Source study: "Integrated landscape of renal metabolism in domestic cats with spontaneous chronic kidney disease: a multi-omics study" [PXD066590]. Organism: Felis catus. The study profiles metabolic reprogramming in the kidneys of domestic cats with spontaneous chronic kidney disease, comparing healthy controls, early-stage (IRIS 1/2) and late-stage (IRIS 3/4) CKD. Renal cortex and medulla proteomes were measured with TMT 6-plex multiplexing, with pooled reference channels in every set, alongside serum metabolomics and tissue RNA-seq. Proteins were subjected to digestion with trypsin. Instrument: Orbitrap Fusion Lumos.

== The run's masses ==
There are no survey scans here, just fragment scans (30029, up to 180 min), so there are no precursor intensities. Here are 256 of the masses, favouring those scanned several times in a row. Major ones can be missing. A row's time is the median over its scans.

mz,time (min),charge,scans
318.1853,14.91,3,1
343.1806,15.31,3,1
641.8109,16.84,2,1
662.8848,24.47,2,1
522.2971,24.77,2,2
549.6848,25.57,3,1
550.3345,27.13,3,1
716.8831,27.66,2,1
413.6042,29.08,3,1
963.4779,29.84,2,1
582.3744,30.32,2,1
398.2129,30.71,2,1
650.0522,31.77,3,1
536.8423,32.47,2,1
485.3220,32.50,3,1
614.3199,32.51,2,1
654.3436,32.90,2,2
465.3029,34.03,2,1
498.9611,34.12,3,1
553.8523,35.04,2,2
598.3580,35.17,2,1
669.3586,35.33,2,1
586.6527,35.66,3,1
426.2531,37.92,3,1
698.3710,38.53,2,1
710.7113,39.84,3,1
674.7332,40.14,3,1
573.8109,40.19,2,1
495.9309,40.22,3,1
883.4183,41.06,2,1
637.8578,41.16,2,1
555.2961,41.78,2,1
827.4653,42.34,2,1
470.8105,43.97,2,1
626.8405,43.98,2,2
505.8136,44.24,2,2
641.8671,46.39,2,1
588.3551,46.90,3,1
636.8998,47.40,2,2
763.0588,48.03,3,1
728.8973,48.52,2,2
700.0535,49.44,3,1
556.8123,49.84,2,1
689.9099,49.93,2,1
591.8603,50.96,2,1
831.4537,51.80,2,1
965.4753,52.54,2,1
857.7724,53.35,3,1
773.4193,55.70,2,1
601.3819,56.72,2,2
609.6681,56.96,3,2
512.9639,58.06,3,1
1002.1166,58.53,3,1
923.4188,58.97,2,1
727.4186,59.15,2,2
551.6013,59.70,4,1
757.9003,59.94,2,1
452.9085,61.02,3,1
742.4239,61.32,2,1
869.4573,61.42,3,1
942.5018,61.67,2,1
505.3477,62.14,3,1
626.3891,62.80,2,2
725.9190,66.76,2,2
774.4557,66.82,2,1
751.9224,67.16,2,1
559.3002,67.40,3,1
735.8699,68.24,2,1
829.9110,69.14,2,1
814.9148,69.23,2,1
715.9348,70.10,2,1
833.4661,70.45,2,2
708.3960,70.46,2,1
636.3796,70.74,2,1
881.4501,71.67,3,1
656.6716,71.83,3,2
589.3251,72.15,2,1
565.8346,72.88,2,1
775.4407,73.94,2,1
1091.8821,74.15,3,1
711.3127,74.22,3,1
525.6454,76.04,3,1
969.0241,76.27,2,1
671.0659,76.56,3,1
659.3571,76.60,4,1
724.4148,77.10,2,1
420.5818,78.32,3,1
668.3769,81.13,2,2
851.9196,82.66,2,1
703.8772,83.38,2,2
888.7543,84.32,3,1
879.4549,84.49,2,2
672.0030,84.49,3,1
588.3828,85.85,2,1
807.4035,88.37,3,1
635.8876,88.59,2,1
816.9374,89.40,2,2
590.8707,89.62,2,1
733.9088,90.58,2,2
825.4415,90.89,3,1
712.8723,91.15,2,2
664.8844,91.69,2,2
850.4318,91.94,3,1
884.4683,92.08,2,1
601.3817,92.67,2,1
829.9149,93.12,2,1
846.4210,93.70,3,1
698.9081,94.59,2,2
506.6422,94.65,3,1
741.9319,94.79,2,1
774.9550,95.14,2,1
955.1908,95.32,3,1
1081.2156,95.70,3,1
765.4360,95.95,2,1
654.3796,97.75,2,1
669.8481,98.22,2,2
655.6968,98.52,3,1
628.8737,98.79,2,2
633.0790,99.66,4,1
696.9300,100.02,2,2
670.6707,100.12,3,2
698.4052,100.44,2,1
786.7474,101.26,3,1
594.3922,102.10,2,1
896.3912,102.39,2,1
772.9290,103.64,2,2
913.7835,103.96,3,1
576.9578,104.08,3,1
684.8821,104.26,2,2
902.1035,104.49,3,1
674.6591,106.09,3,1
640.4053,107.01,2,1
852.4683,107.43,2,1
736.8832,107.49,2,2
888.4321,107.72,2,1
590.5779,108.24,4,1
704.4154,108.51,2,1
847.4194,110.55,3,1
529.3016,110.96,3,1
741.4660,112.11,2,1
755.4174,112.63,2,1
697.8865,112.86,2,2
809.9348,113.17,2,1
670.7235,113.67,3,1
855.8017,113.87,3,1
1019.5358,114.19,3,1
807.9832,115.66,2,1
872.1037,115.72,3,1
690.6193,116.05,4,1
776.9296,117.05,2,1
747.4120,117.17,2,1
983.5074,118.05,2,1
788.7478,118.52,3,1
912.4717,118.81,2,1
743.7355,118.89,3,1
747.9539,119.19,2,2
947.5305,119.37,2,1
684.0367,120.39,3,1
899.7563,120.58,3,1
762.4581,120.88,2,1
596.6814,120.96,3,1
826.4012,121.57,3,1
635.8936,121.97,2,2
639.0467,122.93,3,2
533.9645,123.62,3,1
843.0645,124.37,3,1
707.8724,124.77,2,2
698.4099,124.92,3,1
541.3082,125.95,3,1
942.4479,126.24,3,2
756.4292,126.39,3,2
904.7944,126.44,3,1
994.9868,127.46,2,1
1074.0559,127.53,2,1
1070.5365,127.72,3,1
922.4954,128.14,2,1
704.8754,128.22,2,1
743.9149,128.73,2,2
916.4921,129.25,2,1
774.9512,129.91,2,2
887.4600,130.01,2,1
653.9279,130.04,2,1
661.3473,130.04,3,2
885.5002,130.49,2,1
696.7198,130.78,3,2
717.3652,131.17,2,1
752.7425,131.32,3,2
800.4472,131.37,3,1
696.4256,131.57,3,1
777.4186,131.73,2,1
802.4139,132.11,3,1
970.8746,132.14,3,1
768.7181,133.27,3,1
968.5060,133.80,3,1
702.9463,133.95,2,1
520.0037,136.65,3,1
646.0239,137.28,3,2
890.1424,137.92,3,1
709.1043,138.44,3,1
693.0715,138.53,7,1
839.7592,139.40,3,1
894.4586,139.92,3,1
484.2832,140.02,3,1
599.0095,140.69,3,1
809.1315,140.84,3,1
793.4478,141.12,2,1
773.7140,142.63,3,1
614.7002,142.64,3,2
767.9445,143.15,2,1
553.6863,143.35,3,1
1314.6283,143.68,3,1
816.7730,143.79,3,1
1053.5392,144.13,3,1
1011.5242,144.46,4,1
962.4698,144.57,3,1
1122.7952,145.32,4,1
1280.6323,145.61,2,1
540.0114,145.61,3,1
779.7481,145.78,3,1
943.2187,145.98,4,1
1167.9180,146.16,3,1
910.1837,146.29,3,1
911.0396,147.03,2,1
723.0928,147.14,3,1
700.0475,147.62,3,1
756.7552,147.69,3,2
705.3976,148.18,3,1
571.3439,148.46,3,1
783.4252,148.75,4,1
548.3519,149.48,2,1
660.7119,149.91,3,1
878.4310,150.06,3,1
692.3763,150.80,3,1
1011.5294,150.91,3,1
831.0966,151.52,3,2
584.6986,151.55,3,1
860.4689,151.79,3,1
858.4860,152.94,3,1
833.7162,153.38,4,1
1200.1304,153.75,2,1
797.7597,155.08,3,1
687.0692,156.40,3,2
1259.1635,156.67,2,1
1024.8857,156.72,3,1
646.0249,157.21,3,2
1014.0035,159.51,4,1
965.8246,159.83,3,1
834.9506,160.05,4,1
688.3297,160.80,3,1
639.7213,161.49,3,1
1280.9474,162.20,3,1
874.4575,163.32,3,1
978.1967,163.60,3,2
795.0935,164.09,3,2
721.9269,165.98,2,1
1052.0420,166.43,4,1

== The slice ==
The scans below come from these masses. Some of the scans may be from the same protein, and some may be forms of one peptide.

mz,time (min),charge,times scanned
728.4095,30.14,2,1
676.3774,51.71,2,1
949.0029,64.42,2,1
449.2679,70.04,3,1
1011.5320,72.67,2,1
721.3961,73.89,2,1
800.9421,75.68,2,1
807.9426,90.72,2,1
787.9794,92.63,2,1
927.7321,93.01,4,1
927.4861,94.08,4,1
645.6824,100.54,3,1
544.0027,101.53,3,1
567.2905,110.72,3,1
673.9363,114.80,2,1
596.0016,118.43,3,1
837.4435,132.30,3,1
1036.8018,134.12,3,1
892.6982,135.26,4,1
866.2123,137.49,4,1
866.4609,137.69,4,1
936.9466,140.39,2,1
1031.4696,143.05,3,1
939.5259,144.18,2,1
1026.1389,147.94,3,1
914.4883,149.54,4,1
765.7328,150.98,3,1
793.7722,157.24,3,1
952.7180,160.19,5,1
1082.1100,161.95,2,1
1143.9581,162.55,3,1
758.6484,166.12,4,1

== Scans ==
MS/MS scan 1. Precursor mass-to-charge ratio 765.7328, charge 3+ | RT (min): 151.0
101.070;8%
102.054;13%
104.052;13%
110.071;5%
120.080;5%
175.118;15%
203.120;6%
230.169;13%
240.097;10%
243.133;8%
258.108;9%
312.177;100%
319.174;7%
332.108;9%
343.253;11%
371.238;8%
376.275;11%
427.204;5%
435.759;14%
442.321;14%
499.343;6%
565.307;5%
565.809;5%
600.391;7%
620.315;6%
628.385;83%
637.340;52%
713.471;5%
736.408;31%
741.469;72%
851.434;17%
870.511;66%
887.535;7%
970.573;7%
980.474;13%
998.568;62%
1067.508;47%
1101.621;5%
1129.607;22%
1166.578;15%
Match: (tmt)-IVGELEQMVSEDVPLDHR (confident)
From: Vigilin (HDLBP, A0ABI7XHM9)
Ions assigned: 175.118 is y1+, 312.177 is y2+, 427.204 is y3+, 637.340 is y5+, 319.174 is y5++, 736.408 is y6+, 851.434 is y7+, 980.474 is y8+, 1067.508 is y9+, 1166.578 is y10+, 343.253 is b1+, 442.321 is b2+, 499.343 is b3+, 628.385 is b4+, 741.469 is b5+, 870.511 is b6+, 998.568 is b7+, 1129.607 is b8+, 620.315 is y5-NH3+, 600.391 is a4+, 713.471 is a5+, 970.573 is a7+, 1101.621 is a8+, 240.097 is int. EQ-H2O, 243.133 is int. EL, 258.108 is int. EQ, 332.108 is int. SED, 101.070 is imm Q, 102.054 is imm E, 104.052 is imm M, 110.071 is imm H, 230.169 is tag ion

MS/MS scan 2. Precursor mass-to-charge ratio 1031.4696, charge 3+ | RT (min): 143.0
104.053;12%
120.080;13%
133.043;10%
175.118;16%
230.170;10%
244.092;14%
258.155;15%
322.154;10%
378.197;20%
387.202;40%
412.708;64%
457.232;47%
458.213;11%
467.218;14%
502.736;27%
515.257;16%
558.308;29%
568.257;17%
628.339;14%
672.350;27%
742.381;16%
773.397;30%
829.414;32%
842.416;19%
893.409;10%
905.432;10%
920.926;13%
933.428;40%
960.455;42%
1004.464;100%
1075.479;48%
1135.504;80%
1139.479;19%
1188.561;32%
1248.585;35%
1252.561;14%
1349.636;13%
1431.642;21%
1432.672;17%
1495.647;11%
Match: (tmt)-EAQNTC(cam)AMLTTFNEIDMSNIQEM(ox)R (confident)
From: Dihydrolipoyllysine-residue succinyltransferase component of 2-oxoglutarate dehydrogenase complex, mitochondrial (DLST, A0ABI8ACZ6)
Ions assigned: 175.118 is y1+, 322.154 is y2+, 893.409 is y7+, 1139.479 is y9+, 1252.561 is y10+, 1495.647 is y12+, 558.308 is b3+, 672.350 is b4+, 773.397 is b5+, 933.428 is b6+, 1004.464 is b7+, 1135.504 is b8+, 1248.585 is b9+, 1349.636 is b10+, 258.155 is y2-CH4SO+, 515.257 is y4-CH4SO+, 628.339 is y5-CH4SO+, 742.381 is y6-CH4SO+, 829.414 is y7-CH4SO+, 960.455 is y8-CH4SO+, 1075.479 is y9-CH4SO+, 1188.561 is y10-CH4SO+, 1431.642 is y12-CH4SO+, 1432.672 is b11-H2O+, 905.432 is a6+, 244.092 is int. NE, 104.053 is imm M, 120.080 is imm F, 133.043 is imm C(cam), 230.170 is tag ion

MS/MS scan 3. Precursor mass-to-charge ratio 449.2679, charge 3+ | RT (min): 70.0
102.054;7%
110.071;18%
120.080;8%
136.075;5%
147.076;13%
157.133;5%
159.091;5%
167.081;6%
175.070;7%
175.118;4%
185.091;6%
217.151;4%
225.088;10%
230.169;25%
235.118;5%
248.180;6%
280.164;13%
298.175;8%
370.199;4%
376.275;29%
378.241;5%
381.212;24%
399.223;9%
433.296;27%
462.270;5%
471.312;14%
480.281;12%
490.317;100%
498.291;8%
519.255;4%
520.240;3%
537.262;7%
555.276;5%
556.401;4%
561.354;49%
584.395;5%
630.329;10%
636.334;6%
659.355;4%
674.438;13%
Match: SSPSLTVLAGGK(tmt) (confident)
From: Multifunctional fusion protein (ALDH4A1, A0ABI7YPM2)
Ions assigned: 376.275 is y1+, 433.296 is y2+, 217.151 is y2++, 490.317 is y3+, 561.354 is y4+, 674.438 is y5+, 175.070 is b2+, 555.276 is b6-H2O+, 147.076 is a2+, 167.081 is int. SP-H2O, 185.091 is int. SP, 280.164 is int. PSL-H2O, 298.175 is int. PSL, 399.223 is int. PSLT, 498.291 is int. PSLTV, 230.169 is tag ion

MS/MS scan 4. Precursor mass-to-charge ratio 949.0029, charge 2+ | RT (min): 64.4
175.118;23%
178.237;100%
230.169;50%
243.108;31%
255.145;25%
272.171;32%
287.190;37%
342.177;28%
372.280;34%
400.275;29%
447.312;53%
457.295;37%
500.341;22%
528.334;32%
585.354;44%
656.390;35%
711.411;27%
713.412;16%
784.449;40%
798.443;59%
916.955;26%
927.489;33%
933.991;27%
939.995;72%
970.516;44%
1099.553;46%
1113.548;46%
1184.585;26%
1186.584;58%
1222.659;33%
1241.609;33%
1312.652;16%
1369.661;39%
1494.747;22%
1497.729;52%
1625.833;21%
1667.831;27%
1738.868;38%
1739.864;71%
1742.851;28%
Match: (tmt)-GLGAGAGAGEESPAASLPR (confident)
From: Cytochrome b5 heme-binding domain-containing protein (PGRMC2, A0ABI7XCH6)
Ions assigned: 175.118 is y1+, 272.171 is y2+, 711.411 is y7+, 798.443 is y8+, 927.489 is y9+, 1113.548 is y11+, 1184.585 is y12+, 1241.609 is y13+, 1312.652 is y14+, 1369.661 is y15+, 1497.729 is y17+, 287.190 is b1+, 400.275 is b2+, 457.295 is b3+, 528.334 is b4+, 585.354 is b5+, 656.390 is b6+, 713.412 is b7+, 784.449 is b8+, 970.516 is b10+, 1099.553 is b11+, 1186.584 is b12+, 1625.833 is b17+, 255.145 is y2-NH3+, 1494.747 is b16-H2O+, 372.280 is a2+, 500.341 is a4+, 939.995 is parent-H2O++, 230.169 is tag ion

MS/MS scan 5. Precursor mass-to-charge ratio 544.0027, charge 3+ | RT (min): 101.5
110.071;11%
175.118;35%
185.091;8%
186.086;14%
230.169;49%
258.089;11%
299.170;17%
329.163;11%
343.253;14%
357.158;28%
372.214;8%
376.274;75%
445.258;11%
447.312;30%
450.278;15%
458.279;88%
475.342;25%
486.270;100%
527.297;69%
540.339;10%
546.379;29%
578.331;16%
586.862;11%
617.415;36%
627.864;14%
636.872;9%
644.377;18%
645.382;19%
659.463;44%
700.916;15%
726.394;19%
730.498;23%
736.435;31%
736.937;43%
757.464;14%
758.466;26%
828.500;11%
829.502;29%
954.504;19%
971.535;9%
Match: (tmt)-LDRELDLAVK(tmt) (confident)
From: Tetratricopeptide repeat protein 38 (TTC38, A0ABI8A2M0)
Ions assigned: 376.274 is y1+, 475.342 is y2+, 546.379 is y3+, 659.463 is y4+, 586.862 is y8++, 644.377 is y9++, 343.253 is b1+, 458.279 is b2+, 372.214 is b4++, 971.535 is b6+, 486.270 is b6++, 578.331 is b8++, 627.864 is b9++, 757.464 is y5-NH3+, 726.394 is b4-NH3+, 954.504 is b6-NH3+, 230.169 is tag ion

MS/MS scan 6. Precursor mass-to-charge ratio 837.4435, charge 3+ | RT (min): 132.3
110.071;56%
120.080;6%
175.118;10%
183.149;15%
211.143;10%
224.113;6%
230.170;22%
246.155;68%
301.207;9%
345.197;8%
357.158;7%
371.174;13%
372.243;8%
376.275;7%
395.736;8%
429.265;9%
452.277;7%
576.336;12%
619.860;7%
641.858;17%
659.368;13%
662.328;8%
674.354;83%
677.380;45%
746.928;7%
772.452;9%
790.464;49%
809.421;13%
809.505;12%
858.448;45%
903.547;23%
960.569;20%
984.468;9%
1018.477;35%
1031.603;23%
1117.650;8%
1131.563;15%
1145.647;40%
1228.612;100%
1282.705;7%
Match: (tmt)-AAGFTILGANHPIC(cam)PVMLGDAR (confident)
From: Aminotransferase class I/classII large domain-containing protein (GCAT, A0ABI8A3Y7)
Ions assigned: 175.118 is y1+, 246.155 is y2+, 662.328 is y6+, 858.448 is y8+, 1018.477 is y9+, 1131.563 is y10+, 1228.612 is y11+, 301.207 is b1+, 372.243 is b2+, 429.265 is b3+, 576.336 is b4+, 677.380 is b5+, 790.464 is b6+, 903.547 is b7+, 960.569 is b8+, 1031.603 is b9+, 1145.647 is b10+, 1282.705 is b11+, 641.858 is b11++, 746.928 is b13++, 659.368 is b5-H2O+, 772.452 is b6-H2O+, 1117.650 is a10+, 183.149 is int. PI-CO, 211.143 is int. PI, 357.158 is int. C(cam)PV, 371.174 is int. PIC(cam), 110.071 is imm H, 120.080 is imm F, 230.170 is tag ion

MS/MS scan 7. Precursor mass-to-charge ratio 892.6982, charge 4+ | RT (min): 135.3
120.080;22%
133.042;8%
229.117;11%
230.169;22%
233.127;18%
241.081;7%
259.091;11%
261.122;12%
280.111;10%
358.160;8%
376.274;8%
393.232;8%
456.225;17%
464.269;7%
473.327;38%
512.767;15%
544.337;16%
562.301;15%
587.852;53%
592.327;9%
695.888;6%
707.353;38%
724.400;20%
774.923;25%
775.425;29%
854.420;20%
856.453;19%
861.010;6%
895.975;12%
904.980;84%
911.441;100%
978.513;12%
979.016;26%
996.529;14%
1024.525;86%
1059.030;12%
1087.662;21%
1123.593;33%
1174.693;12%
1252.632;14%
Match: (tmt)-YAQDFGLVEEAC(cam)FPYTGTDSPC(cam)K(tmt)PK(tmt) (confident)
From: Dipeptidyl peptidase 1 (CTSC, A0ABI7Y3X7)
Ions assigned: 376.274 is y1+, 473.327 is y2+, 1087.662 is y5+, 544.337 is y5++, 1174.693 is y6+, 587.852 is y6++, 695.888 is y8++, 724.400 is y9++, 774.923 is y10++, 856.453 is y11++, 904.980 is y12++, 978.513 is y13++, 393.232 is b1+, 464.269 is b2+, 592.327 is b3+, 707.353 is b4+, 854.420 is b5+, 911.441 is b6+, 1024.525 is b7+, 1123.593 is b8+, 1252.632 is b9+, 895.975 is y12-H2O++, 996.529 is a7+, 229.117 is int. VE, 233.127 is int. PY-CO, 241.081 is int. EE-H2O, 259.091 is int. EE, 261.122 is int. PY, 358.160 is int. VEE, 120.080 is imm F, 133.042 is imm C(cam), 230.169 is tag ion, 775.425 is y10++ 13C, 979.016 is y13++ 13C

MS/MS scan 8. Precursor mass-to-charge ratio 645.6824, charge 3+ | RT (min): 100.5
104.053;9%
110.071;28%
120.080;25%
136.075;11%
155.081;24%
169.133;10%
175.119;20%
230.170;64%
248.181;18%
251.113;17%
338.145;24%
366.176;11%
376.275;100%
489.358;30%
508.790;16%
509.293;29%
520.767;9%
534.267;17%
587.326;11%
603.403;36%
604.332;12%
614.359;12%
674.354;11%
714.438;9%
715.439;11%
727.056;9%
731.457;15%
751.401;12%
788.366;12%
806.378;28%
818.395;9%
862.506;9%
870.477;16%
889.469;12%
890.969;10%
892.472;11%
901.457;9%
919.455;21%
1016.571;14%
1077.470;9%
Match: (ac)-AHSPVQSGLPGMQNLK(tmt) (confident)
From: non-specific serine/threonine protein kinase (STK24, A0ABI7YMS3)
Ions assigned: 376.275 is y1+, 489.358 is y2+, 603.403 is y3+, 731.457 is y4+, 862.506 is y5+, 1016.571 is y7+, 508.790 is y7++, 251.113 is b2+, 338.145 is b3+, 534.267 is b5+, 806.378 is b8+, 919.455 is b9+, 714.438 is y4-NH3+, 366.176 is b7-H2O++, 788.366 is b8-H2O+, 901.457 is b9-H2O+, 155.081 is int. PG, 104.053 is imm M, 110.071 is imm H, 230.170 is tag ion

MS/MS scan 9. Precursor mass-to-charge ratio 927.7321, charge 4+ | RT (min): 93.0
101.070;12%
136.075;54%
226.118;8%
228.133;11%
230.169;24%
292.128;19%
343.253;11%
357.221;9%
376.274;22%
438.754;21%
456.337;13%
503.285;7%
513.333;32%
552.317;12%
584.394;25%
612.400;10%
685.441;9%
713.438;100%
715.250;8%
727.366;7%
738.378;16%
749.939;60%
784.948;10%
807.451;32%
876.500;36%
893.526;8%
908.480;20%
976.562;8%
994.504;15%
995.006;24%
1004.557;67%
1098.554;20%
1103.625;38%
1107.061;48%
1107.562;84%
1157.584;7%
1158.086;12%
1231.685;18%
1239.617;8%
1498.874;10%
Match: (tmt)-ILQEYQVQYTPQGDSDN(deam)GK(tmt)ENQTVHK(tmt) (likely)
From: glutaminase (GLS, A0ABI7ZHV7), if the peptide is right
Ions assigned: 376.274 is y1+, 513.333 is y2+, 612.400 is y3+, 1498.874 is y9+, 749.939 is y9++, 807.451 is y10++, 908.480 is y12++, 994.504 is y14++, 1107.061 is y16++, 738.378 is y16+++, 1157.584 is y17++, 343.253 is b1+, 456.337 is b2+, 584.394 is b3+, 713.438 is b4+, 876.500 is b5+, 1004.557 is b6+, 1103.625 is b7+, 1231.685 is b8+, 1098.554 is y16-NH3++, 685.441 is a4+, 976.562 is a6+, 226.118 is int. PQ, 228.133 is int. QV, 292.128 is int. YQ, 101.070 is imm Q, 136.075 is imm Y, 230.169 is tag ion, 995.006 is y14++ 13C, 1107.562 is y16++ 13C, 1158.086 is y17++ 13C

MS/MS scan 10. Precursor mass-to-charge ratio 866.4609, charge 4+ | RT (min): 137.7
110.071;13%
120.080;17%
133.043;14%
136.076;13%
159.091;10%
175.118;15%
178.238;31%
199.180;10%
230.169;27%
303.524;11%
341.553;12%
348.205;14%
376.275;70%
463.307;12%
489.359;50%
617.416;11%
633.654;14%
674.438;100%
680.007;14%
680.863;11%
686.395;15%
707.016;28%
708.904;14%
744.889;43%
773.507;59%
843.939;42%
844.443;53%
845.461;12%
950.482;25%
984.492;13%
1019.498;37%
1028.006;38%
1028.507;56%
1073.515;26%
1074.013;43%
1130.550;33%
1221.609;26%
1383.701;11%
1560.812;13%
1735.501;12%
Match: (tmt)-IQHSITAQDHQPTPDSC(cam)IISMVVGQLK(tmt) selected as M+1 (probable)
From: NTF2-related export protein (NUTF2, A0ABI7W8F0)
Ions assigned: 376.275 is y1+, 489.359 is y2+, 617.416 is y3+, 674.438 is y4+, 773.507 is y5+, 348.205 is b4++, 680.863 is b10++, 744.889 is b11++, 843.939 is b13++, 633.654 is b15+++, 1073.515 is b17++, 984.492 is b16-H2O++, 110.071 is imm H, 133.043 is imm C(cam), 230.169 is tag ion, 844.443 is b13++ 13C, 1074.013 is b17++ 13C

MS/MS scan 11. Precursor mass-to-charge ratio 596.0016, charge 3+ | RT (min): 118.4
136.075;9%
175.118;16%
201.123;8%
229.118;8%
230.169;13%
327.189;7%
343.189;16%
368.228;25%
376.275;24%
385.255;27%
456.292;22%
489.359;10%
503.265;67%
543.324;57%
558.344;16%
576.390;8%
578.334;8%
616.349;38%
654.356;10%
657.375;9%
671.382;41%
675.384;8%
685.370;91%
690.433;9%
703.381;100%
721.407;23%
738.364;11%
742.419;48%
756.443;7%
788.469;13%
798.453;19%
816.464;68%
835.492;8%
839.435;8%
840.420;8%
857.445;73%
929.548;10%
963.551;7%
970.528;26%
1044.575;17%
Match: (tmt)-ASDISLLDAQSAPLR (confident)
From: Beta-lactoglobulin (LGB, P02754, Bos taurus), a common contaminant
Ions assigned: 175.118 is y1+, 385.255 is y3+, 456.292 is y4+, 543.324 is y5+, 671.382 is y6+, 742.419 is y7+, 857.445 is y8+, 970.528 is y9+, 503.265 is b3+, 616.349 is b4+, 703.381 is b5+, 816.464 is b6+, 929.548 is b7+, 1044.575 is b8+, 368.228 is y3-NH3+, 654.356 is y6-NH3+, 327.189 is y6-H2O++, 839.435 is y8-H2O+, 840.420 is y8-NH3+, 685.370 is b5-H2O+, 798.453 is b6-H2O+, 675.384 is a5+, 788.469 is a6+, 201.123 is int. IS, 229.118 is int. DI, 230.169 is tag ion

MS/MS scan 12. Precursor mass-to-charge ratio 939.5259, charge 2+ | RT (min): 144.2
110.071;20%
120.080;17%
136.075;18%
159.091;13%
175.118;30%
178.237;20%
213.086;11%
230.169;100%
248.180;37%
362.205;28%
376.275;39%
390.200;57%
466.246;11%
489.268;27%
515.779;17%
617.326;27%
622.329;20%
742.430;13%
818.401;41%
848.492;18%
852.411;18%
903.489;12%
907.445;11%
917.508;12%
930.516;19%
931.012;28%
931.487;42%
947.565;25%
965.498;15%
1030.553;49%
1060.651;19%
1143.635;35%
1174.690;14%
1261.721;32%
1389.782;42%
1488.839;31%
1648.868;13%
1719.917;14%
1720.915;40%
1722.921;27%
Match: (tmt)-C(cam)VQSNIVLLTQAFR (confident)
From: glutaminase (GLS, A0ABI7ZHV7)
Ions assigned: 175.118 is y1+, 622.329 is y5+, 848.492 is y7+, 947.565 is y8+, 1060.651 is y9+, 1174.690 is y10+, 1261.721 is y11+, 1389.782 is y12+, 1488.839 is y13+, 390.200 is b1+, 489.268 is b2+, 617.326 is b3+, 818.401 is b5+, 931.487 is b6+, 1030.553 is b7+, 1143.635 is b8+, 362.205 is a1+, 903.489 is a6+, 930.516 is parent-H2O++, 931.012 is parent-NH3++, 120.080 is imm F, 230.169 is tag ion

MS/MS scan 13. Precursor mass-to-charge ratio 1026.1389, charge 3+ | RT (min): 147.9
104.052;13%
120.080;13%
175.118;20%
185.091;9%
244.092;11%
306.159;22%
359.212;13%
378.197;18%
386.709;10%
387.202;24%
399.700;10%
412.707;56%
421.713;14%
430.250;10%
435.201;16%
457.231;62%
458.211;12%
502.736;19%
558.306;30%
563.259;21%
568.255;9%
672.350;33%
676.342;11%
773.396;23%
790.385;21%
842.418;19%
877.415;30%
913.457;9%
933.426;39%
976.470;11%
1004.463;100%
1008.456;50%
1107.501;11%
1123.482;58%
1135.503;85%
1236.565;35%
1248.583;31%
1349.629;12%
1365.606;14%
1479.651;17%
Relative to scan 2, the neutral mass is about 15.99 Da lighter. The peaks in common include scan 2's b4+, b5+, b6+, b7+, b8+, b9+, b10+ and y1+. Moved by the same mass: that scan's y2+ to 306.159, y7+ to 877.415, y9+ to 1123.482, y10+ to 1236.565, y12+ to 1479.651.
Match: (tmt)-EAQNTC(cam)AMLTTFNEIDMSNIQEMR (confident)
From: Dihydrolipoyllysine-residue succinyltransferase component of 2-oxoglutarate dehydrogenase complex, mitochondrial (DLST, A0ABI8ACZ6)
Ions assigned: 175.118 is y1+, 306.159 is y2+, 435.201 is y3+, 563.259 is y4+, 676.342 is y5+, 790.385 is y6+, 877.415 is y7+, 1008.456 is y8+, 1123.482 is y9+, 1236.565 is y10+, 1365.606 is y11+, 1479.651 is y12+, 359.212 is b1+, 430.250 is b2+, 558.306 is b3+, 672.350 is b4+, 773.396 is b5+, 933.426 is b6+, 1004.463 is b7+, 1135.503 is b8+, 1248.583 is b9+, 1349.629 is b10+, 976.470 is a7+, 1107.501 is a8+, 244.092 is int. NE, 104.052 is imm M, 120.080 is imm F

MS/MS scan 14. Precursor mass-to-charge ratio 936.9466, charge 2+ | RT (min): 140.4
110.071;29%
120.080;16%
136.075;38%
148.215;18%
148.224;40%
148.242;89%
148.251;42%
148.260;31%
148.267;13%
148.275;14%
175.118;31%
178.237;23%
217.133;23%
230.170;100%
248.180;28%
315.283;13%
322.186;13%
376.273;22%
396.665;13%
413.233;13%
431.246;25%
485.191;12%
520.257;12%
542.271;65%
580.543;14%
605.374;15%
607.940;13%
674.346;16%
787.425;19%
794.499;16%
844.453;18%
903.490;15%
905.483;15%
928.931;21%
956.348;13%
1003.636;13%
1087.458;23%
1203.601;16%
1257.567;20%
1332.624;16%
Match: (tmt)-NSWGIGWGEDGYFR (confident)
From: Dipeptidyl peptidase 1 (CTSC, A0ABI7Y3X7)
Ions assigned: 175.118 is y1+, 322.186 is y2+, 542.271 is y4+, 431.246 is b2+, 674.346 is b4+, 787.425 is b5+, 844.453 is b6+, 413.233 is b2-H2O+, 120.080 is imm F, 136.075 is imm Y, 230.170 is tag ion

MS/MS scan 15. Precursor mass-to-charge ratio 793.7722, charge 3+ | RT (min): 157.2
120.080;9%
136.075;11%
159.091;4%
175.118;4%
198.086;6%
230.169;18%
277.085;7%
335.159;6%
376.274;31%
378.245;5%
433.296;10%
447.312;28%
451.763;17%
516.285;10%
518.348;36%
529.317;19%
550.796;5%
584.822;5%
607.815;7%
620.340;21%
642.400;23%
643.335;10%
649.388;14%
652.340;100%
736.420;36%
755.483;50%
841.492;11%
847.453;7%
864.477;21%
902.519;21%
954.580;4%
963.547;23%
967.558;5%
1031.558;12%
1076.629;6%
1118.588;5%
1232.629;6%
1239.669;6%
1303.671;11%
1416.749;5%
Match: (tmt)-ALDLLM(ox)ESNAIVQSMAAK(tmt) (confident)
From: Aminotransferase class I/classII large domain-containing protein (GCAT, A0ABI8A3Y7)
Ions assigned: 376.274 is y1+, 447.312 is y2+, 518.348 is y3+, 649.388 is y4+, 736.420 is y5+, 864.477 is y6+, 963.547 is y7+, 1076.629 is y8+, 529.317 is b3+, 642.400 is b4+, 755.483 is b5+, 902.519 is b6+, 1031.558 is b7+, 1118.588 is b8+, 1232.629 is b9+, 1303.671 is b10+, 1416.749 is b11+, 847.453 is y6-NH3+, 967.558 is b7-CH4SO+, 1239.669 is b10-CH4SO+, 277.085 is int. M(ox)E, 230.169 is tag ion

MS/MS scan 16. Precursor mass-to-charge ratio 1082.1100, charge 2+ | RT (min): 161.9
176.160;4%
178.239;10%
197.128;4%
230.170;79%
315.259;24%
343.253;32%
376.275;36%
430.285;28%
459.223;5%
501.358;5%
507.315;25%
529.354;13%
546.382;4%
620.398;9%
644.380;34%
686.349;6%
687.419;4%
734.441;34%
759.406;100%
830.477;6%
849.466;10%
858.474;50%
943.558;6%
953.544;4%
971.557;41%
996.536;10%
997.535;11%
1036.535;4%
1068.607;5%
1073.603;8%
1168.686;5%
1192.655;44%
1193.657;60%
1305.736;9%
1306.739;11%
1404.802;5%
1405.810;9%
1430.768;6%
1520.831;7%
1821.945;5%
Match: (tmt)-ISVDDVLPVFDNLMK(tmt) (confident)
From: Cathepsin D (A0ABI7W5T3)
Ions assigned: 376.275 is y1+, 507.315 is y2+, 620.398 is y3+, 734.441 is y4+, 849.466 is y5+, 996.536 is y6+, 1192.655 is y8+, 1305.736 is y9+, 1404.802 is y10+, 343.253 is b1+, 430.285 is b2+, 529.354 is b3+, 644.380 is b4+, 759.406 is b5+, 858.474 is b6+, 971.557 is b7+, 1068.607 is b8+, 953.544 is b7-H2O+, 315.259 is a1+, 501.358 is a3+, 830.477 is a6+, 943.558 is a7+, 1073.603 is parent-NH3++, 197.128 is int. PV, 459.223 is int. PVFD, 686.349 is int. PVFDNL, 230.170 is tag ion, 997.535 is y6+ 13C, 1193.657 is y8+ 13C, 1306.739 is y9+ 13C

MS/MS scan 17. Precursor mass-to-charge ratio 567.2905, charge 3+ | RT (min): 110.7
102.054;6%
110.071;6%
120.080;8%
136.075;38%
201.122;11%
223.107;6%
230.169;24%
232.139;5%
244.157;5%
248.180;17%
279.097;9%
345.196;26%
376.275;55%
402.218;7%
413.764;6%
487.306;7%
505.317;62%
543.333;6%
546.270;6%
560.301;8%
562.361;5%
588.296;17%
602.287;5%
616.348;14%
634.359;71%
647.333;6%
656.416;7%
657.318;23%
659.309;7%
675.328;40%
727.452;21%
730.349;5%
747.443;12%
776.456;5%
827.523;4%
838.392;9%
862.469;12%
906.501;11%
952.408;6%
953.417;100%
Match: (tmt)-N(deam)GWSYDIEEK(tmt) (confident)
From: NADH dehydrogenase [ubiquinone] iron-sulfur protein 4, mitochondrial (NDUFS4, A0ABI7XRE6)
Ions assigned: 376.275 is y1+, 505.317 is y2+, 634.359 is y3+, 747.443 is y4+, 862.469 is y5+, 345.196 is b1+, 402.218 is b2+, 588.296 is b3+, 675.328 is b4+, 838.392 is b5+, 953.417 is b6+, 487.306 is y2-H2O+, 244.157 is y2-H2O++, 616.348 is y3-H2O+, 657.318 is b4-H2O+, 560.301 is a3+, 647.333 is a4+, 279.097 is int. YD, 102.054 is imm E, 136.075 is imm Y, 230.169 is tag ion

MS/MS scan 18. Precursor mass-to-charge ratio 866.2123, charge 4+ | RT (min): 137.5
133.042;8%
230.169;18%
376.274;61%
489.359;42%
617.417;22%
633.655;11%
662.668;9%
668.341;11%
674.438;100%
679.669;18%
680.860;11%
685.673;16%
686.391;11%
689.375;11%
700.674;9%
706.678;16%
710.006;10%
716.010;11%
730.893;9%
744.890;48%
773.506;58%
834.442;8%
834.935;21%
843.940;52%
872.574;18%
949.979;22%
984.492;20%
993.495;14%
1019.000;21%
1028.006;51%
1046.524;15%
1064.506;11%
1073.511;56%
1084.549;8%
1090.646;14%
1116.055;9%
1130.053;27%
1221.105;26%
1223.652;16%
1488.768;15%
Match: (tmt)-IQHSITAQDHQPTPDSC(cam)IISMVVGQLK(tmt) (confident)
From: NTF2-related export protein (NUTF2, A0ABI7W8F0)
Ions assigned: 376.274 is y1+, 489.359 is y2+, 617.417 is y3+, 674.438 is y4+, 773.506 is y5+, 872.574 is y6+, 1090.646 is y8+, 1223.652 is b9+, 680.860 is b10++, 1488.768 is b11+, 744.890 is b11++, 843.940 is b13++, 949.979 is b15++, 633.655 is b15+++, 993.495 is b16++, 662.668 is b16+++, 1073.511 is b17++, 716.010 is b17+++, 1130.053 is b18++, 834.935 is b13-H2O++, 984.492 is b16-H2O++, 1064.506 is b17-H2O++, 1221.105 is b20-H2O++, 133.042 is imm C(cam), 230.169 is tag ion

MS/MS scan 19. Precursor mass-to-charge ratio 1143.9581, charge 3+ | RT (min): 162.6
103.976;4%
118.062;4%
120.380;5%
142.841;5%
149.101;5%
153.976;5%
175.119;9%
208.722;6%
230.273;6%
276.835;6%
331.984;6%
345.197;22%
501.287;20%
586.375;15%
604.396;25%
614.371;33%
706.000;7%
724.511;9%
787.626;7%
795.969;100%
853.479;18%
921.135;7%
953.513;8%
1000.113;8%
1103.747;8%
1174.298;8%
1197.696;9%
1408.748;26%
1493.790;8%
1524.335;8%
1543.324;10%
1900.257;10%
Match: (tmt)-DVGLPLC(cam)QALVEAEN(deam)GNPDRVVELLLPIR (probable)
From: Tetratricopeptide repeat protein 38 (TTC38, A0ABI8A2M0)
Ions assigned: 175.119 is y1+, 724.511 is y6+, 604.396 is y10++, 795.969 is y14++, 853.479 is y15++, 953.513 is y17++, 1408.748 is y25++, 1493.790 is y27++, 1543.324 is y28++, 345.197 is b1+, 501.287 is b3+, 614.371 is b4+, 586.375 is a4+

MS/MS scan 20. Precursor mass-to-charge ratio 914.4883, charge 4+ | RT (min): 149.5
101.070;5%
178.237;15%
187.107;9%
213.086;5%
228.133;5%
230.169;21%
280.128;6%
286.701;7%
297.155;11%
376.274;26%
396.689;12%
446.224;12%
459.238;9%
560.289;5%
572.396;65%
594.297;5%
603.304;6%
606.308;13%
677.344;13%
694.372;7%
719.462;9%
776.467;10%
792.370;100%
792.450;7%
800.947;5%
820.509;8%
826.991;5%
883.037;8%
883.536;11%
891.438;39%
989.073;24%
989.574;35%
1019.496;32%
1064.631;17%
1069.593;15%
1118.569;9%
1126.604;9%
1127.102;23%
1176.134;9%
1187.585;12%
Match: (tmt)-DNFADVQVSVVDC(cam)PDLTK(tmt)EPFTFPVK(tmt) (confident)
From: Chromosome 11 open reading frame 54 (CD1H11orf54, A0ABI7XIT2)
Ions assigned: 376.274 is y1+, 572.396 is y3+, 286.701 is y3++, 719.462 is y4+, 820.509 is y5+, 1064.631 is y7+, 883.037 is y11++, 989.073 is y13++, 1126.604 is y15++, 1176.134 is y16++, 459.238 is b2+, 606.308 is b3+, 677.344 is b4+, 792.370 is b5+, 891.438 is b6+, 1019.496 is b7+, 1118.569 is b8+, 1187.585 is b9-H2O+, 187.107 is int. VS, 213.086 is int. PD, 228.133 is int. VQ, 101.070 is imm Q, 230.169 is tag ion, 883.536 is y11++ 13C, 989.574 is y13++ 13C, 1127.102 is y15++ 13C

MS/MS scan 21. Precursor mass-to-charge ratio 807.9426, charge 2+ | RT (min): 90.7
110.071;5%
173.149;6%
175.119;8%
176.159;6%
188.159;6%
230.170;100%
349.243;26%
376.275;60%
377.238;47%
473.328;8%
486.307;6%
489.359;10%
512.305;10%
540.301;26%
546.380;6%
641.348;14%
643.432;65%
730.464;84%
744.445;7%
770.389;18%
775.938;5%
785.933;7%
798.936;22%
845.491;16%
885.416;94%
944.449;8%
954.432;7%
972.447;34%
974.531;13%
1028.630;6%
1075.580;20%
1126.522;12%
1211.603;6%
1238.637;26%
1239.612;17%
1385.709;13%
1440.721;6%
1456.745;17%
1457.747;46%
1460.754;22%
Match: (tmt)-FYTEDSPGLK(tmt) (confident)
From: Protein transport protein Sec61 subunit beta (SEC61B, A0ABI7X578)
Ions assigned: 376.275 is y1+, 489.359 is y2+, 546.380 is y3+, 643.432 is y4+, 730.464 is y5+, 845.491 is y6+, 974.531 is y7+, 1075.580 is y8+, 1238.637 is y9+, 377.238 is b1+, 540.301 is b2+, 641.348 is b3+, 770.389 is b4+, 885.416 is b5+, 972.447 is b6+, 1126.522 is b8+, 1239.612 is b9+, 954.432 is b6-H2O+, 349.243 is a1+, 512.305 is a2+, 944.449 is a6+, 1211.603 is a9+, 798.936 is parent-H2O++, 230.170 is tag ion

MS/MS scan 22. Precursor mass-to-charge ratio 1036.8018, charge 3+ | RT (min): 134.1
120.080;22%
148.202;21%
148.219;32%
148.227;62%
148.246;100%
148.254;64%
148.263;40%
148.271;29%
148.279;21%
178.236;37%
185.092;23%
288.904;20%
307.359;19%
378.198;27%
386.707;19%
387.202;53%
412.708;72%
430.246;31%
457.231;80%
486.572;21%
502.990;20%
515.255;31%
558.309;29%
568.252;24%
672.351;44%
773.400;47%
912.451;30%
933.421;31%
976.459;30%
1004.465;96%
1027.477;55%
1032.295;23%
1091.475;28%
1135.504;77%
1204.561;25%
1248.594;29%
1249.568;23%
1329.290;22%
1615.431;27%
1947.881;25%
Relative to scan 2, the neutral mass is about 16.00 Da heavier. Recurring here: that scan's b3+, b4+, b5+, b6+, b7+, b8+ and b9+.
Match: (tmt)-EAQNTC(cam)AMLTTFNEIDM(ox)SNIQEM(ox)R (probable)
From: Dihydrolipoyllysine-residue succinyltransferase component of 2-oxoglutarate dehydrogenase complex, mitochondrial (DLST, A0ABI8ACZ6)
Ions assigned: 430.246 is b2+, 558.309 is b3+, 672.351 is b4+, 773.400 is b5+, 933.421 is b6+, 1004.465 is b7+, 1135.504 is b8+, 1248.594 is b9+, 515.255 is y4-CH4SO+, 1091.475 is y9-CH4SO+, 1204.561 is y10-CH4SO+, 120.080 is imm F

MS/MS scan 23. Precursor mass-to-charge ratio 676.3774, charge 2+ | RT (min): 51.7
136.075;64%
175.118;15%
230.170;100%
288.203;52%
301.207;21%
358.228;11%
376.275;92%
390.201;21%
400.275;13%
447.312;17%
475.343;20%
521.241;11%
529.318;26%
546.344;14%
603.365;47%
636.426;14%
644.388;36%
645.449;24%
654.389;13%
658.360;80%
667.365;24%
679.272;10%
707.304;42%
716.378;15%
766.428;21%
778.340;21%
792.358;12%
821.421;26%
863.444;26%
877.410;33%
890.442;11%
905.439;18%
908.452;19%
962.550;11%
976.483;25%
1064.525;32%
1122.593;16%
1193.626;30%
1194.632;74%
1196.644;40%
Match: (tmt)-C(cam)MADAVVK(tmt) (confident)
From: MICOS complex subunit MIC10 (A0ABI7ZIM1)
Ions assigned: 376.275 is y1+, 475.343 is y2+, 645.449 is y4+, 962.550 is y7+, 390.201 is b1+, 521.241 is b2+, 707.304 is b4+, 778.340 is b5+, 877.410 is b6+, 976.483 is b7+, 667.365 is parent-H2O++, 230.170 is tag ion

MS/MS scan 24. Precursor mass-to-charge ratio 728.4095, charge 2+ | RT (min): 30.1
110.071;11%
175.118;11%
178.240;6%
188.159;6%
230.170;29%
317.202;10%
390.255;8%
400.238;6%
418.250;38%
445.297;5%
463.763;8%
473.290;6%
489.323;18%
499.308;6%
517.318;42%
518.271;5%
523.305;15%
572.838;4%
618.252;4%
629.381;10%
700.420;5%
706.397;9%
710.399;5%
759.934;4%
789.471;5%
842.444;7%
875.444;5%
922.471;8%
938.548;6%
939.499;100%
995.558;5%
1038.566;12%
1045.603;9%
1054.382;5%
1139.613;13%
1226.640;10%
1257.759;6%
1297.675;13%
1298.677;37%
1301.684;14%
Match: (tmt)-STVPGGPIGGQTR (confident)
From: SURF1-like protein (SURF1, A0ABI7VTM7)
Ions assigned: 175.118 is y1+, 518.271 is y5+, 842.444 is y9+, 939.499 is y10+, 1038.566 is y11+, 1139.613 is y12+, 317.202 is b1+, 418.250 is b2+, 517.318 is b3+, 938.548 is b8+, 995.558 is b9+, 922.471 is y10-NH3+, 400.238 is b2-H2O+, 499.308 is b3-H2O+, 710.399 is b6-H2O+, 390.255 is a2+, 489.323 is a3+, 230.170 is tag ion

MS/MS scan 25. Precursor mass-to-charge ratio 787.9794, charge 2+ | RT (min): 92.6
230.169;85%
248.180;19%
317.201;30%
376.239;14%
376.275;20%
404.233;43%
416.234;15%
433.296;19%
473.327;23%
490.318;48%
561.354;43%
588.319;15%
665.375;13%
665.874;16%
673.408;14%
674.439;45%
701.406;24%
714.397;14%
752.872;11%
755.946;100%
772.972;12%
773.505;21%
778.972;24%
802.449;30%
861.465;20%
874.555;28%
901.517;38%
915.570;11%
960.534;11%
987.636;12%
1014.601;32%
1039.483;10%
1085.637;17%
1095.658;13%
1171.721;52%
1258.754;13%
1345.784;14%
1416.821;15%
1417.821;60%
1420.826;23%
Against scan 3, the neutral mass is about 229.16 Da heavier. Recurring here: scan 3's y1+, y2+, y3+, y4+ and y5+. Shifted by that mass: that scan's b2+ to 404.233.
Match: (tmt)-SSPSLTVLAGGK(tmt) (confident)
From: Multifunctional fusion protein (ALDH4A1, A0ABI7YPM2)
Ions assigned: 376.275 is y1+, 433.296 is y2+, 490.318 is y3+, 561.354 is y4+, 674.439 is y5+, 773.505 is y6+, 874.555 is y7+, 987.636 is y8+, 1171.721 is y10+, 1258.754 is y11+, 317.201 is b1+, 404.233 is b2+, 588.319 is b4+, 701.406 is b5+, 802.449 is b6+, 901.517 is b7+, 1014.601 is b8+, 1085.637 is b9+, 376.239 is a2+, 673.408 is a5+, 778.972 is parent-H2O++, 230.169 is tag ion

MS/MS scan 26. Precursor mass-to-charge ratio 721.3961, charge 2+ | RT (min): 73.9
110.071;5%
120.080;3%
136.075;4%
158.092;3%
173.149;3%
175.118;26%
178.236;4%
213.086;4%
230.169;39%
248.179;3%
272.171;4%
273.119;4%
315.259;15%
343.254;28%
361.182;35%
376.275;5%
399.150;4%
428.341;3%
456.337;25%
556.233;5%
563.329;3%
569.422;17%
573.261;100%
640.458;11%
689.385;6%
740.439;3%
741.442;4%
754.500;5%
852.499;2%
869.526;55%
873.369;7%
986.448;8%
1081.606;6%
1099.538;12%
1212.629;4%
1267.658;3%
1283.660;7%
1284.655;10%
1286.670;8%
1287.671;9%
Match: (tmt)-IILANDPDADR (confident)
From: Phosphoglucomutase 2 (PGM2, A0ABI7YVM4)
Ions assigned: 175.118 is y1+, 361.182 is y3+, 573.261 is y5+, 873.369 is y8+, 986.448 is y9+, 1099.538 is y10+, 343.254 is b1+, 456.337 is b2+, 569.422 is b3+, 640.458 is b4+, 754.500 is b5+, 869.526 is b6+, 1081.606 is b8+, 1267.658 is b10+, 158.092 is y1-NH3+, 273.119 is y2-NH3+, 556.233 is y5-NH3+, 852.499 is b6-NH3+, 315.259 is a1+, 428.341 is a2+, 213.086 is int. DP, 399.150 is int. DPDA, 230.169 is tag ion

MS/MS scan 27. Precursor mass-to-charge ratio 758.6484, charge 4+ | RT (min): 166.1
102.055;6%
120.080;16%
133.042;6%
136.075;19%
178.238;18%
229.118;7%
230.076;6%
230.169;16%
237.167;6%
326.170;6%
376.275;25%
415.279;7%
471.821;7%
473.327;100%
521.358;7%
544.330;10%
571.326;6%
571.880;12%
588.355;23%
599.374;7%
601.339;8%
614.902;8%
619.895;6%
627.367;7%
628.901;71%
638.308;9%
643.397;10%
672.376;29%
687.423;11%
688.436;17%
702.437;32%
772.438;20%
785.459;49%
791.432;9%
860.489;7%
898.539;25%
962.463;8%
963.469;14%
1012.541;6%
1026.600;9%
Match: (tmt)-ELEALIQNLDNVVEDC(cam)M(ox)LVDPK(tmt) (probable)
From: Vigilin (HDLBP, A0ABI7XHM9)
Ions assigned: 376.275 is y1+, 473.327 is y2+, 237.167 is y2++, 588.355 is y3+, 687.423 is y4+, 601.339 is b3+, 672.376 is b4+, 785.459 is b5+, 898.539 is b6+, 1026.600 is b7+, 571.326 is y3-NH3+, 229.118 is int. LD, 230.076 is int. DN, 102.055 is imm E, 133.042 is imm C(cam), 230.169 is tag ion

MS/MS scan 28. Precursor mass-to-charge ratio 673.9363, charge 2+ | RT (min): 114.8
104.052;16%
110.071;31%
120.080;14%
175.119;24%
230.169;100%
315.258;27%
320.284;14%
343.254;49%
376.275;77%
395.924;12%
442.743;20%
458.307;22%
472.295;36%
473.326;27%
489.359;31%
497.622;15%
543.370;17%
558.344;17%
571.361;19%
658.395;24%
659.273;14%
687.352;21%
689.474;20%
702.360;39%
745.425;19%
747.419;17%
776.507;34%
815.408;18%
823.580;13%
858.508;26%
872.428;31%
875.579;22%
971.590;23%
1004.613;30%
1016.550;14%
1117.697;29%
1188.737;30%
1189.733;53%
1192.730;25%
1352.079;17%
Match: (tmt)-EVLSSILK(tmt) (possible); alternatively (tmt)-ELVSSILK(tmt) (unlikely); alternatively (tmt)-SVLESLIK(tmt) (unlikely)
From: Virilizer N-terminal domain-containing protein (VIRMA, A0ABI7ZMC9), if the peptide is right
Ions assigned for the first candidate: 376.275 is y1+, 489.359 is y2+, 689.474 is y4+, 776.507 is y5+, 571.361 is b3+, 658.395 is b4+, 745.425 is b5+, 858.508 is b6+, 971.590 is b7+, 543.370 is a3+, 230.169 is tag ion

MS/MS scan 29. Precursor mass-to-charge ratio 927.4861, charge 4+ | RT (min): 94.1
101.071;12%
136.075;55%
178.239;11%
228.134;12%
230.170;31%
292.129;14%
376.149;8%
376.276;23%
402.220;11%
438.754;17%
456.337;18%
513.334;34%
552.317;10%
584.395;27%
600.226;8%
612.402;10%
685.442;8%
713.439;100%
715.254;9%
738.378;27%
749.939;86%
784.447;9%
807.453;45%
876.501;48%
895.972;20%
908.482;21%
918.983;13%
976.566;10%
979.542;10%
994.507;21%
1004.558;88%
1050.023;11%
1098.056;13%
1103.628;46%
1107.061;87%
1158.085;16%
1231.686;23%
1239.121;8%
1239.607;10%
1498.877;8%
Match: (tmt)-ILQEYQVQYTPQGDSDNGK(tmt)ENQTVHK(tmt) (probable)
From: glutaminase (GLS, A0ABI7ZHV7)
Ions assigned: 376.276 is y1+, 513.334 is y2+, 612.402 is y3+, 1498.877 is y9+, 749.939 is y9++, 456.337 is b2+, 584.395 is b3+, 713.439 is b4+, 876.501 is b5+, 1004.558 is b6+, 1103.628 is b7+, 1231.686 is b8+, 1098.056 is y16-NH3++, 685.442 is a4+, 976.566 is a6+, 228.134 is int. QV, 292.129 is int. YQ, 600.226 is int. PQGDSD, 101.071 is imm Q, 136.075 is imm Y, 230.170 is tag ion

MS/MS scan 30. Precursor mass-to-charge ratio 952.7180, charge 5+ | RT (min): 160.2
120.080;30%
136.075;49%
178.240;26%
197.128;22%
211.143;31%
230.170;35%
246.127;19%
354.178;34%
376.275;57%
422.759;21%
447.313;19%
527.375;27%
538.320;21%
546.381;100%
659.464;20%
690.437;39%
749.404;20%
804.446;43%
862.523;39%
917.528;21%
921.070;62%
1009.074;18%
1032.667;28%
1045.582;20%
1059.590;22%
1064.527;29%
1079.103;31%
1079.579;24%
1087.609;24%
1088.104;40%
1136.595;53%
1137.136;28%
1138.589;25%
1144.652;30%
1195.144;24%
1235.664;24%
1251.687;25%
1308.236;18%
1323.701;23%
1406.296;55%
Match: (tmt)-LALYTAC(cam)GGVSPQQC(cam)LPVLLDVGTN(deam)NEELLRDPLYIGLK(tmt) (unlikely); alternatively (tmt)-LALYTAC(cam)GGVSPQQC(cam)LPVLLDVGTNN(deam)EELLRDPLYIGLK(tmt) (unlikely); alternatively (tmt)-LALYTAC(cam)GGVSPQQC(cam)LPVLLDVGTNNEELLRDPLYIGLK(tmt) selected as M+1 (unlikely)
From: Malic enzyme (ME3, A0ABI7YKI8)
Ions assigned for the first candidate: 376.275 is y1+, 546.381 is y3+, 659.464 is y4+, 1032.667 is y7+, 1009.074 is y15++, 1059.590 is y16++, 1088.104 is y17++, 1195.144 is y19++, 1251.687 is y20++, 1308.236 is y21++, 1406.296 is y23++, 1323.701 is y34+++, 527.375 is b3+, 690.437 is b4+, 862.523 is b6+, 1079.579 is b8+, 1136.595 is b9+, 1235.664 is b10+, 1079.103 is y17-H2O++, 197.128 is int. PV, 211.143 is int. LP, 354.178 is int. PQQ, 538.320 is int. PVLLD, 136.075 is imm Y, 230.170 is tag ion

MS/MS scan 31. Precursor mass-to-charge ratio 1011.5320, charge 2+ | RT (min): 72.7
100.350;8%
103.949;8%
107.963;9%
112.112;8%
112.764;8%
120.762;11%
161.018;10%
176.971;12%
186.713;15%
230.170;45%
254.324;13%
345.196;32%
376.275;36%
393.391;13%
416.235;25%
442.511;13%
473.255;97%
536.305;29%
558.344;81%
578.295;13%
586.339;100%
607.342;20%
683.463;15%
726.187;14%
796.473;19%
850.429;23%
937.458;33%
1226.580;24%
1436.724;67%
Match: (tmt)-DAGLPLSTTSNEAC(cam)K(tmt) (confident)
From: Tetratricopeptide repeat protein 38 (TTC38, A0ABI8A2M0)
Ions assigned: 376.275 is y1+, 536.305 is y2+, 607.342 is y3+, 850.429 is y5+, 937.458 is y6+, 1226.580 is y9+, 1436.724 is y11+, 345.196 is b1+, 416.235 is b2+, 473.255 is b3+, 586.339 is b4+, 796.473 is b6+, 558.344 is a4+, 230.170 is tag ion

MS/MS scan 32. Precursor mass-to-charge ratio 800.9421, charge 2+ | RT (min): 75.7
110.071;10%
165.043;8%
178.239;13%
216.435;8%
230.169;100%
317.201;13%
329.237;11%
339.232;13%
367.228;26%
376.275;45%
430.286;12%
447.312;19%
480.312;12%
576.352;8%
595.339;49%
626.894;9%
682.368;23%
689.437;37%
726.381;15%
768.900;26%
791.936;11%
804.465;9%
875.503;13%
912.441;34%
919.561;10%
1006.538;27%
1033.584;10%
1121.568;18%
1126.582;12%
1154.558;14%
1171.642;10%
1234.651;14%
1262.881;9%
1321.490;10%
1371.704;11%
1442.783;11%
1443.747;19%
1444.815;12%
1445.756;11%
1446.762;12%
Match: (tmt)-HLDMADLEAK(tmt) (confident)
From: Aminotransferase class I/classII large domain-containing protein (GCAT, A0ABI8A3Y7)
Ions assigned: 376.275 is y1+, 447.312 is y2+, 576.352 is y3+, 689.437 is y4+, 804.465 is y5+, 875.503 is y6+, 1006.538 is y7+, 1121.568 is y8+, 1234.651 is y9+, 367.228 is b1+, 480.312 is b2+, 595.339 is b3+, 726.381 is b4+, 912.441 is b6+, 1154.558 is b8+, 430.286 is y2-NH3+, 339.232 is a1+, 791.936 is parent-H2O++, 110.071 is imm H, 230.169 is tag ion

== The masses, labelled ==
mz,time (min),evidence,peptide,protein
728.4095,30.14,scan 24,(tmt)-STVPGGPIGGQTR,SURF1
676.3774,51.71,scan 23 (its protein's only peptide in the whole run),(tmt)-C(cam)MADAVVK(tmt),MICOS complex subunit MIC10 (A0ABI7ZIM1) (rests on one peptide)
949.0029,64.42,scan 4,(tmt)-GLGAGAGAGEESPAASLPR,PGRMC2
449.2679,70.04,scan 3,SSPSLTVLAGGK(tmt),ALDH4A1
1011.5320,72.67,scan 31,(tmt)-DAGLPLSTTSNEAC(cam)K(tmt),TTC38
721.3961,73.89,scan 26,(tmt)-IILANDPDADR,PGM2
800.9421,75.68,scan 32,(tmt)-HLDMADLEAK(tmt),GCAT
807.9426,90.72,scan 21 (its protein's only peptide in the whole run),(tmt)-FYTEDSPGLK(tmt),SEC61B (rests on one peptide)
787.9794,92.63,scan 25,(tmt)-SSPSLTVLAGGK(tmt),ALDH4A1
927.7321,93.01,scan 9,(tmt)-ILQEYQVQYTPQGDSDN(deam)GK(tmt)ENQTVHK(tmt) (uncertain),"GLS, if the peptide is right"
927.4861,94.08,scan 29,(tmt)-ILQEYQVQYTPQGDSDNGK(tmt)ENQTVHK(tmt),GLS
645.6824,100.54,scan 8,(ac)-AHSPVQSGLPGMQNLK(tmt),STK24
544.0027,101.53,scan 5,(tmt)-LDRELDLAVK(tmt),TTC38
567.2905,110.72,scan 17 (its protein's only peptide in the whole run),(tmt)-N(deam)GWSYDIEEK(tmt),NDUFS4 (rests on one peptide)
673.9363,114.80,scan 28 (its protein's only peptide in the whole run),(tmt)-EVLSSILK(tmt) (uncertain),"VIRMA, if the peptide is right (rests on one peptide)"
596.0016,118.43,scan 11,(tmt)-ASDISLLDAQSAPLR,"LGB of Bos taurus, a contaminant"
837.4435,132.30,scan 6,(tmt)-AAGFTILGANHPIC(cam)PVMLGDAR,GCAT
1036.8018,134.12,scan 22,(tmt)-EAQNTC(cam)AMLTTFNEIDM(ox)SNIQEM(ox)R,DLST
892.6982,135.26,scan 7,(tmt)-YAQDFGLVEEAC(cam)FPYTGTDSPC(cam)K(tmt)PK(tmt),CTSC
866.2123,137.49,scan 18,(tmt)-IQHSITAQDHQPTPDSC(cam)IISMVVGQLK(tmt),NUTF2
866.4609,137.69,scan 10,(tmt)-IQHSITAQDHQPTPDSC(cam)IISMVVGQLK(tmt) selected as M+1,NUTF2
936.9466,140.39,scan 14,(tmt)-NSWGIGWGEDGYFR,CTSC
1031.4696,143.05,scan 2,(tmt)-EAQNTC(cam)AMLTTFNEIDMSNIQEM(ox)R,DLST
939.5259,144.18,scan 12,(tmt)-C(cam)VQSNIVLLTQAFR,GLS
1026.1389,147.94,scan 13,(tmt)-EAQNTC(cam)AMLTTFNEIDMSNIQEMR,DLST
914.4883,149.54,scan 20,(tmt)-DNFADVQVSVVDC(cam)PDLTK(tmt)EPFTFPVK(tmt),CD1H11orf54
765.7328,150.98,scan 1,(tmt)-IVGELEQMVSEDVPLDHR,HDLBP
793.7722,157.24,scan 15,(tmt)-ALDLLM(ox)ESNAIVQSMAAK(tmt),GCAT
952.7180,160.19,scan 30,(tmt)-LALYTAC(cam)GGVSPQQC(cam)LPVLLDVGTN(deam)NEELLRDPLYIGLK(tmt) (modification uncertain),ME3
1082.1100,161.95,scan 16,(tmt)-ISVDDVLPVFDNLMK(tmt),Cathepsin D (A0ABI7W5T3)
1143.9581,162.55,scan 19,(tmt)-DVGLPLC(cam)QALVEAEN(deam)GNPDRVVELLLPIR,TTC38
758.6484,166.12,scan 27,(tmt)-ELEALIQNLDNVVEDC(cam)M(ox)LVDPK(tmt),HDLBP

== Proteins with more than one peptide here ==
- Scans 1 and 27: 2 peptides of Vigilin (HDLBP, A0ABI7XHM9). These scans cover residues 789-810 and 1120-1137 of its 1268 residues.
- Scans 5, 19 and 31: 3 peptides of Tetratricopeptide repeat protein 38 (TTC38, A0ABI8A2M0). These scans cover residues 15-29, 85-94 and 334-362 of its 429 residues.
- Scans 6, 15 and 32: 3 peptides of Aminotransferase class I/classII large domain-containing protein (GCAT, A0ABI8A3Y7). These scans cover residues 178-187, 309-326 and 336-357 of its 419 residues.
- Scans 7 and 14: 2 peptides of Dipeptidyl peptidase 1 (CTSC, A0ABI7Y3X7). These scans cover residues 310-334 and 427-440 of its 463 residues.
- Scans 12 and 29: 2 peptides of glutaminase (GLS, A0ABI7ZHV7). These scans cover residues 206-219 and 641-666 of its 672 residues. Scan 9 may belong here too.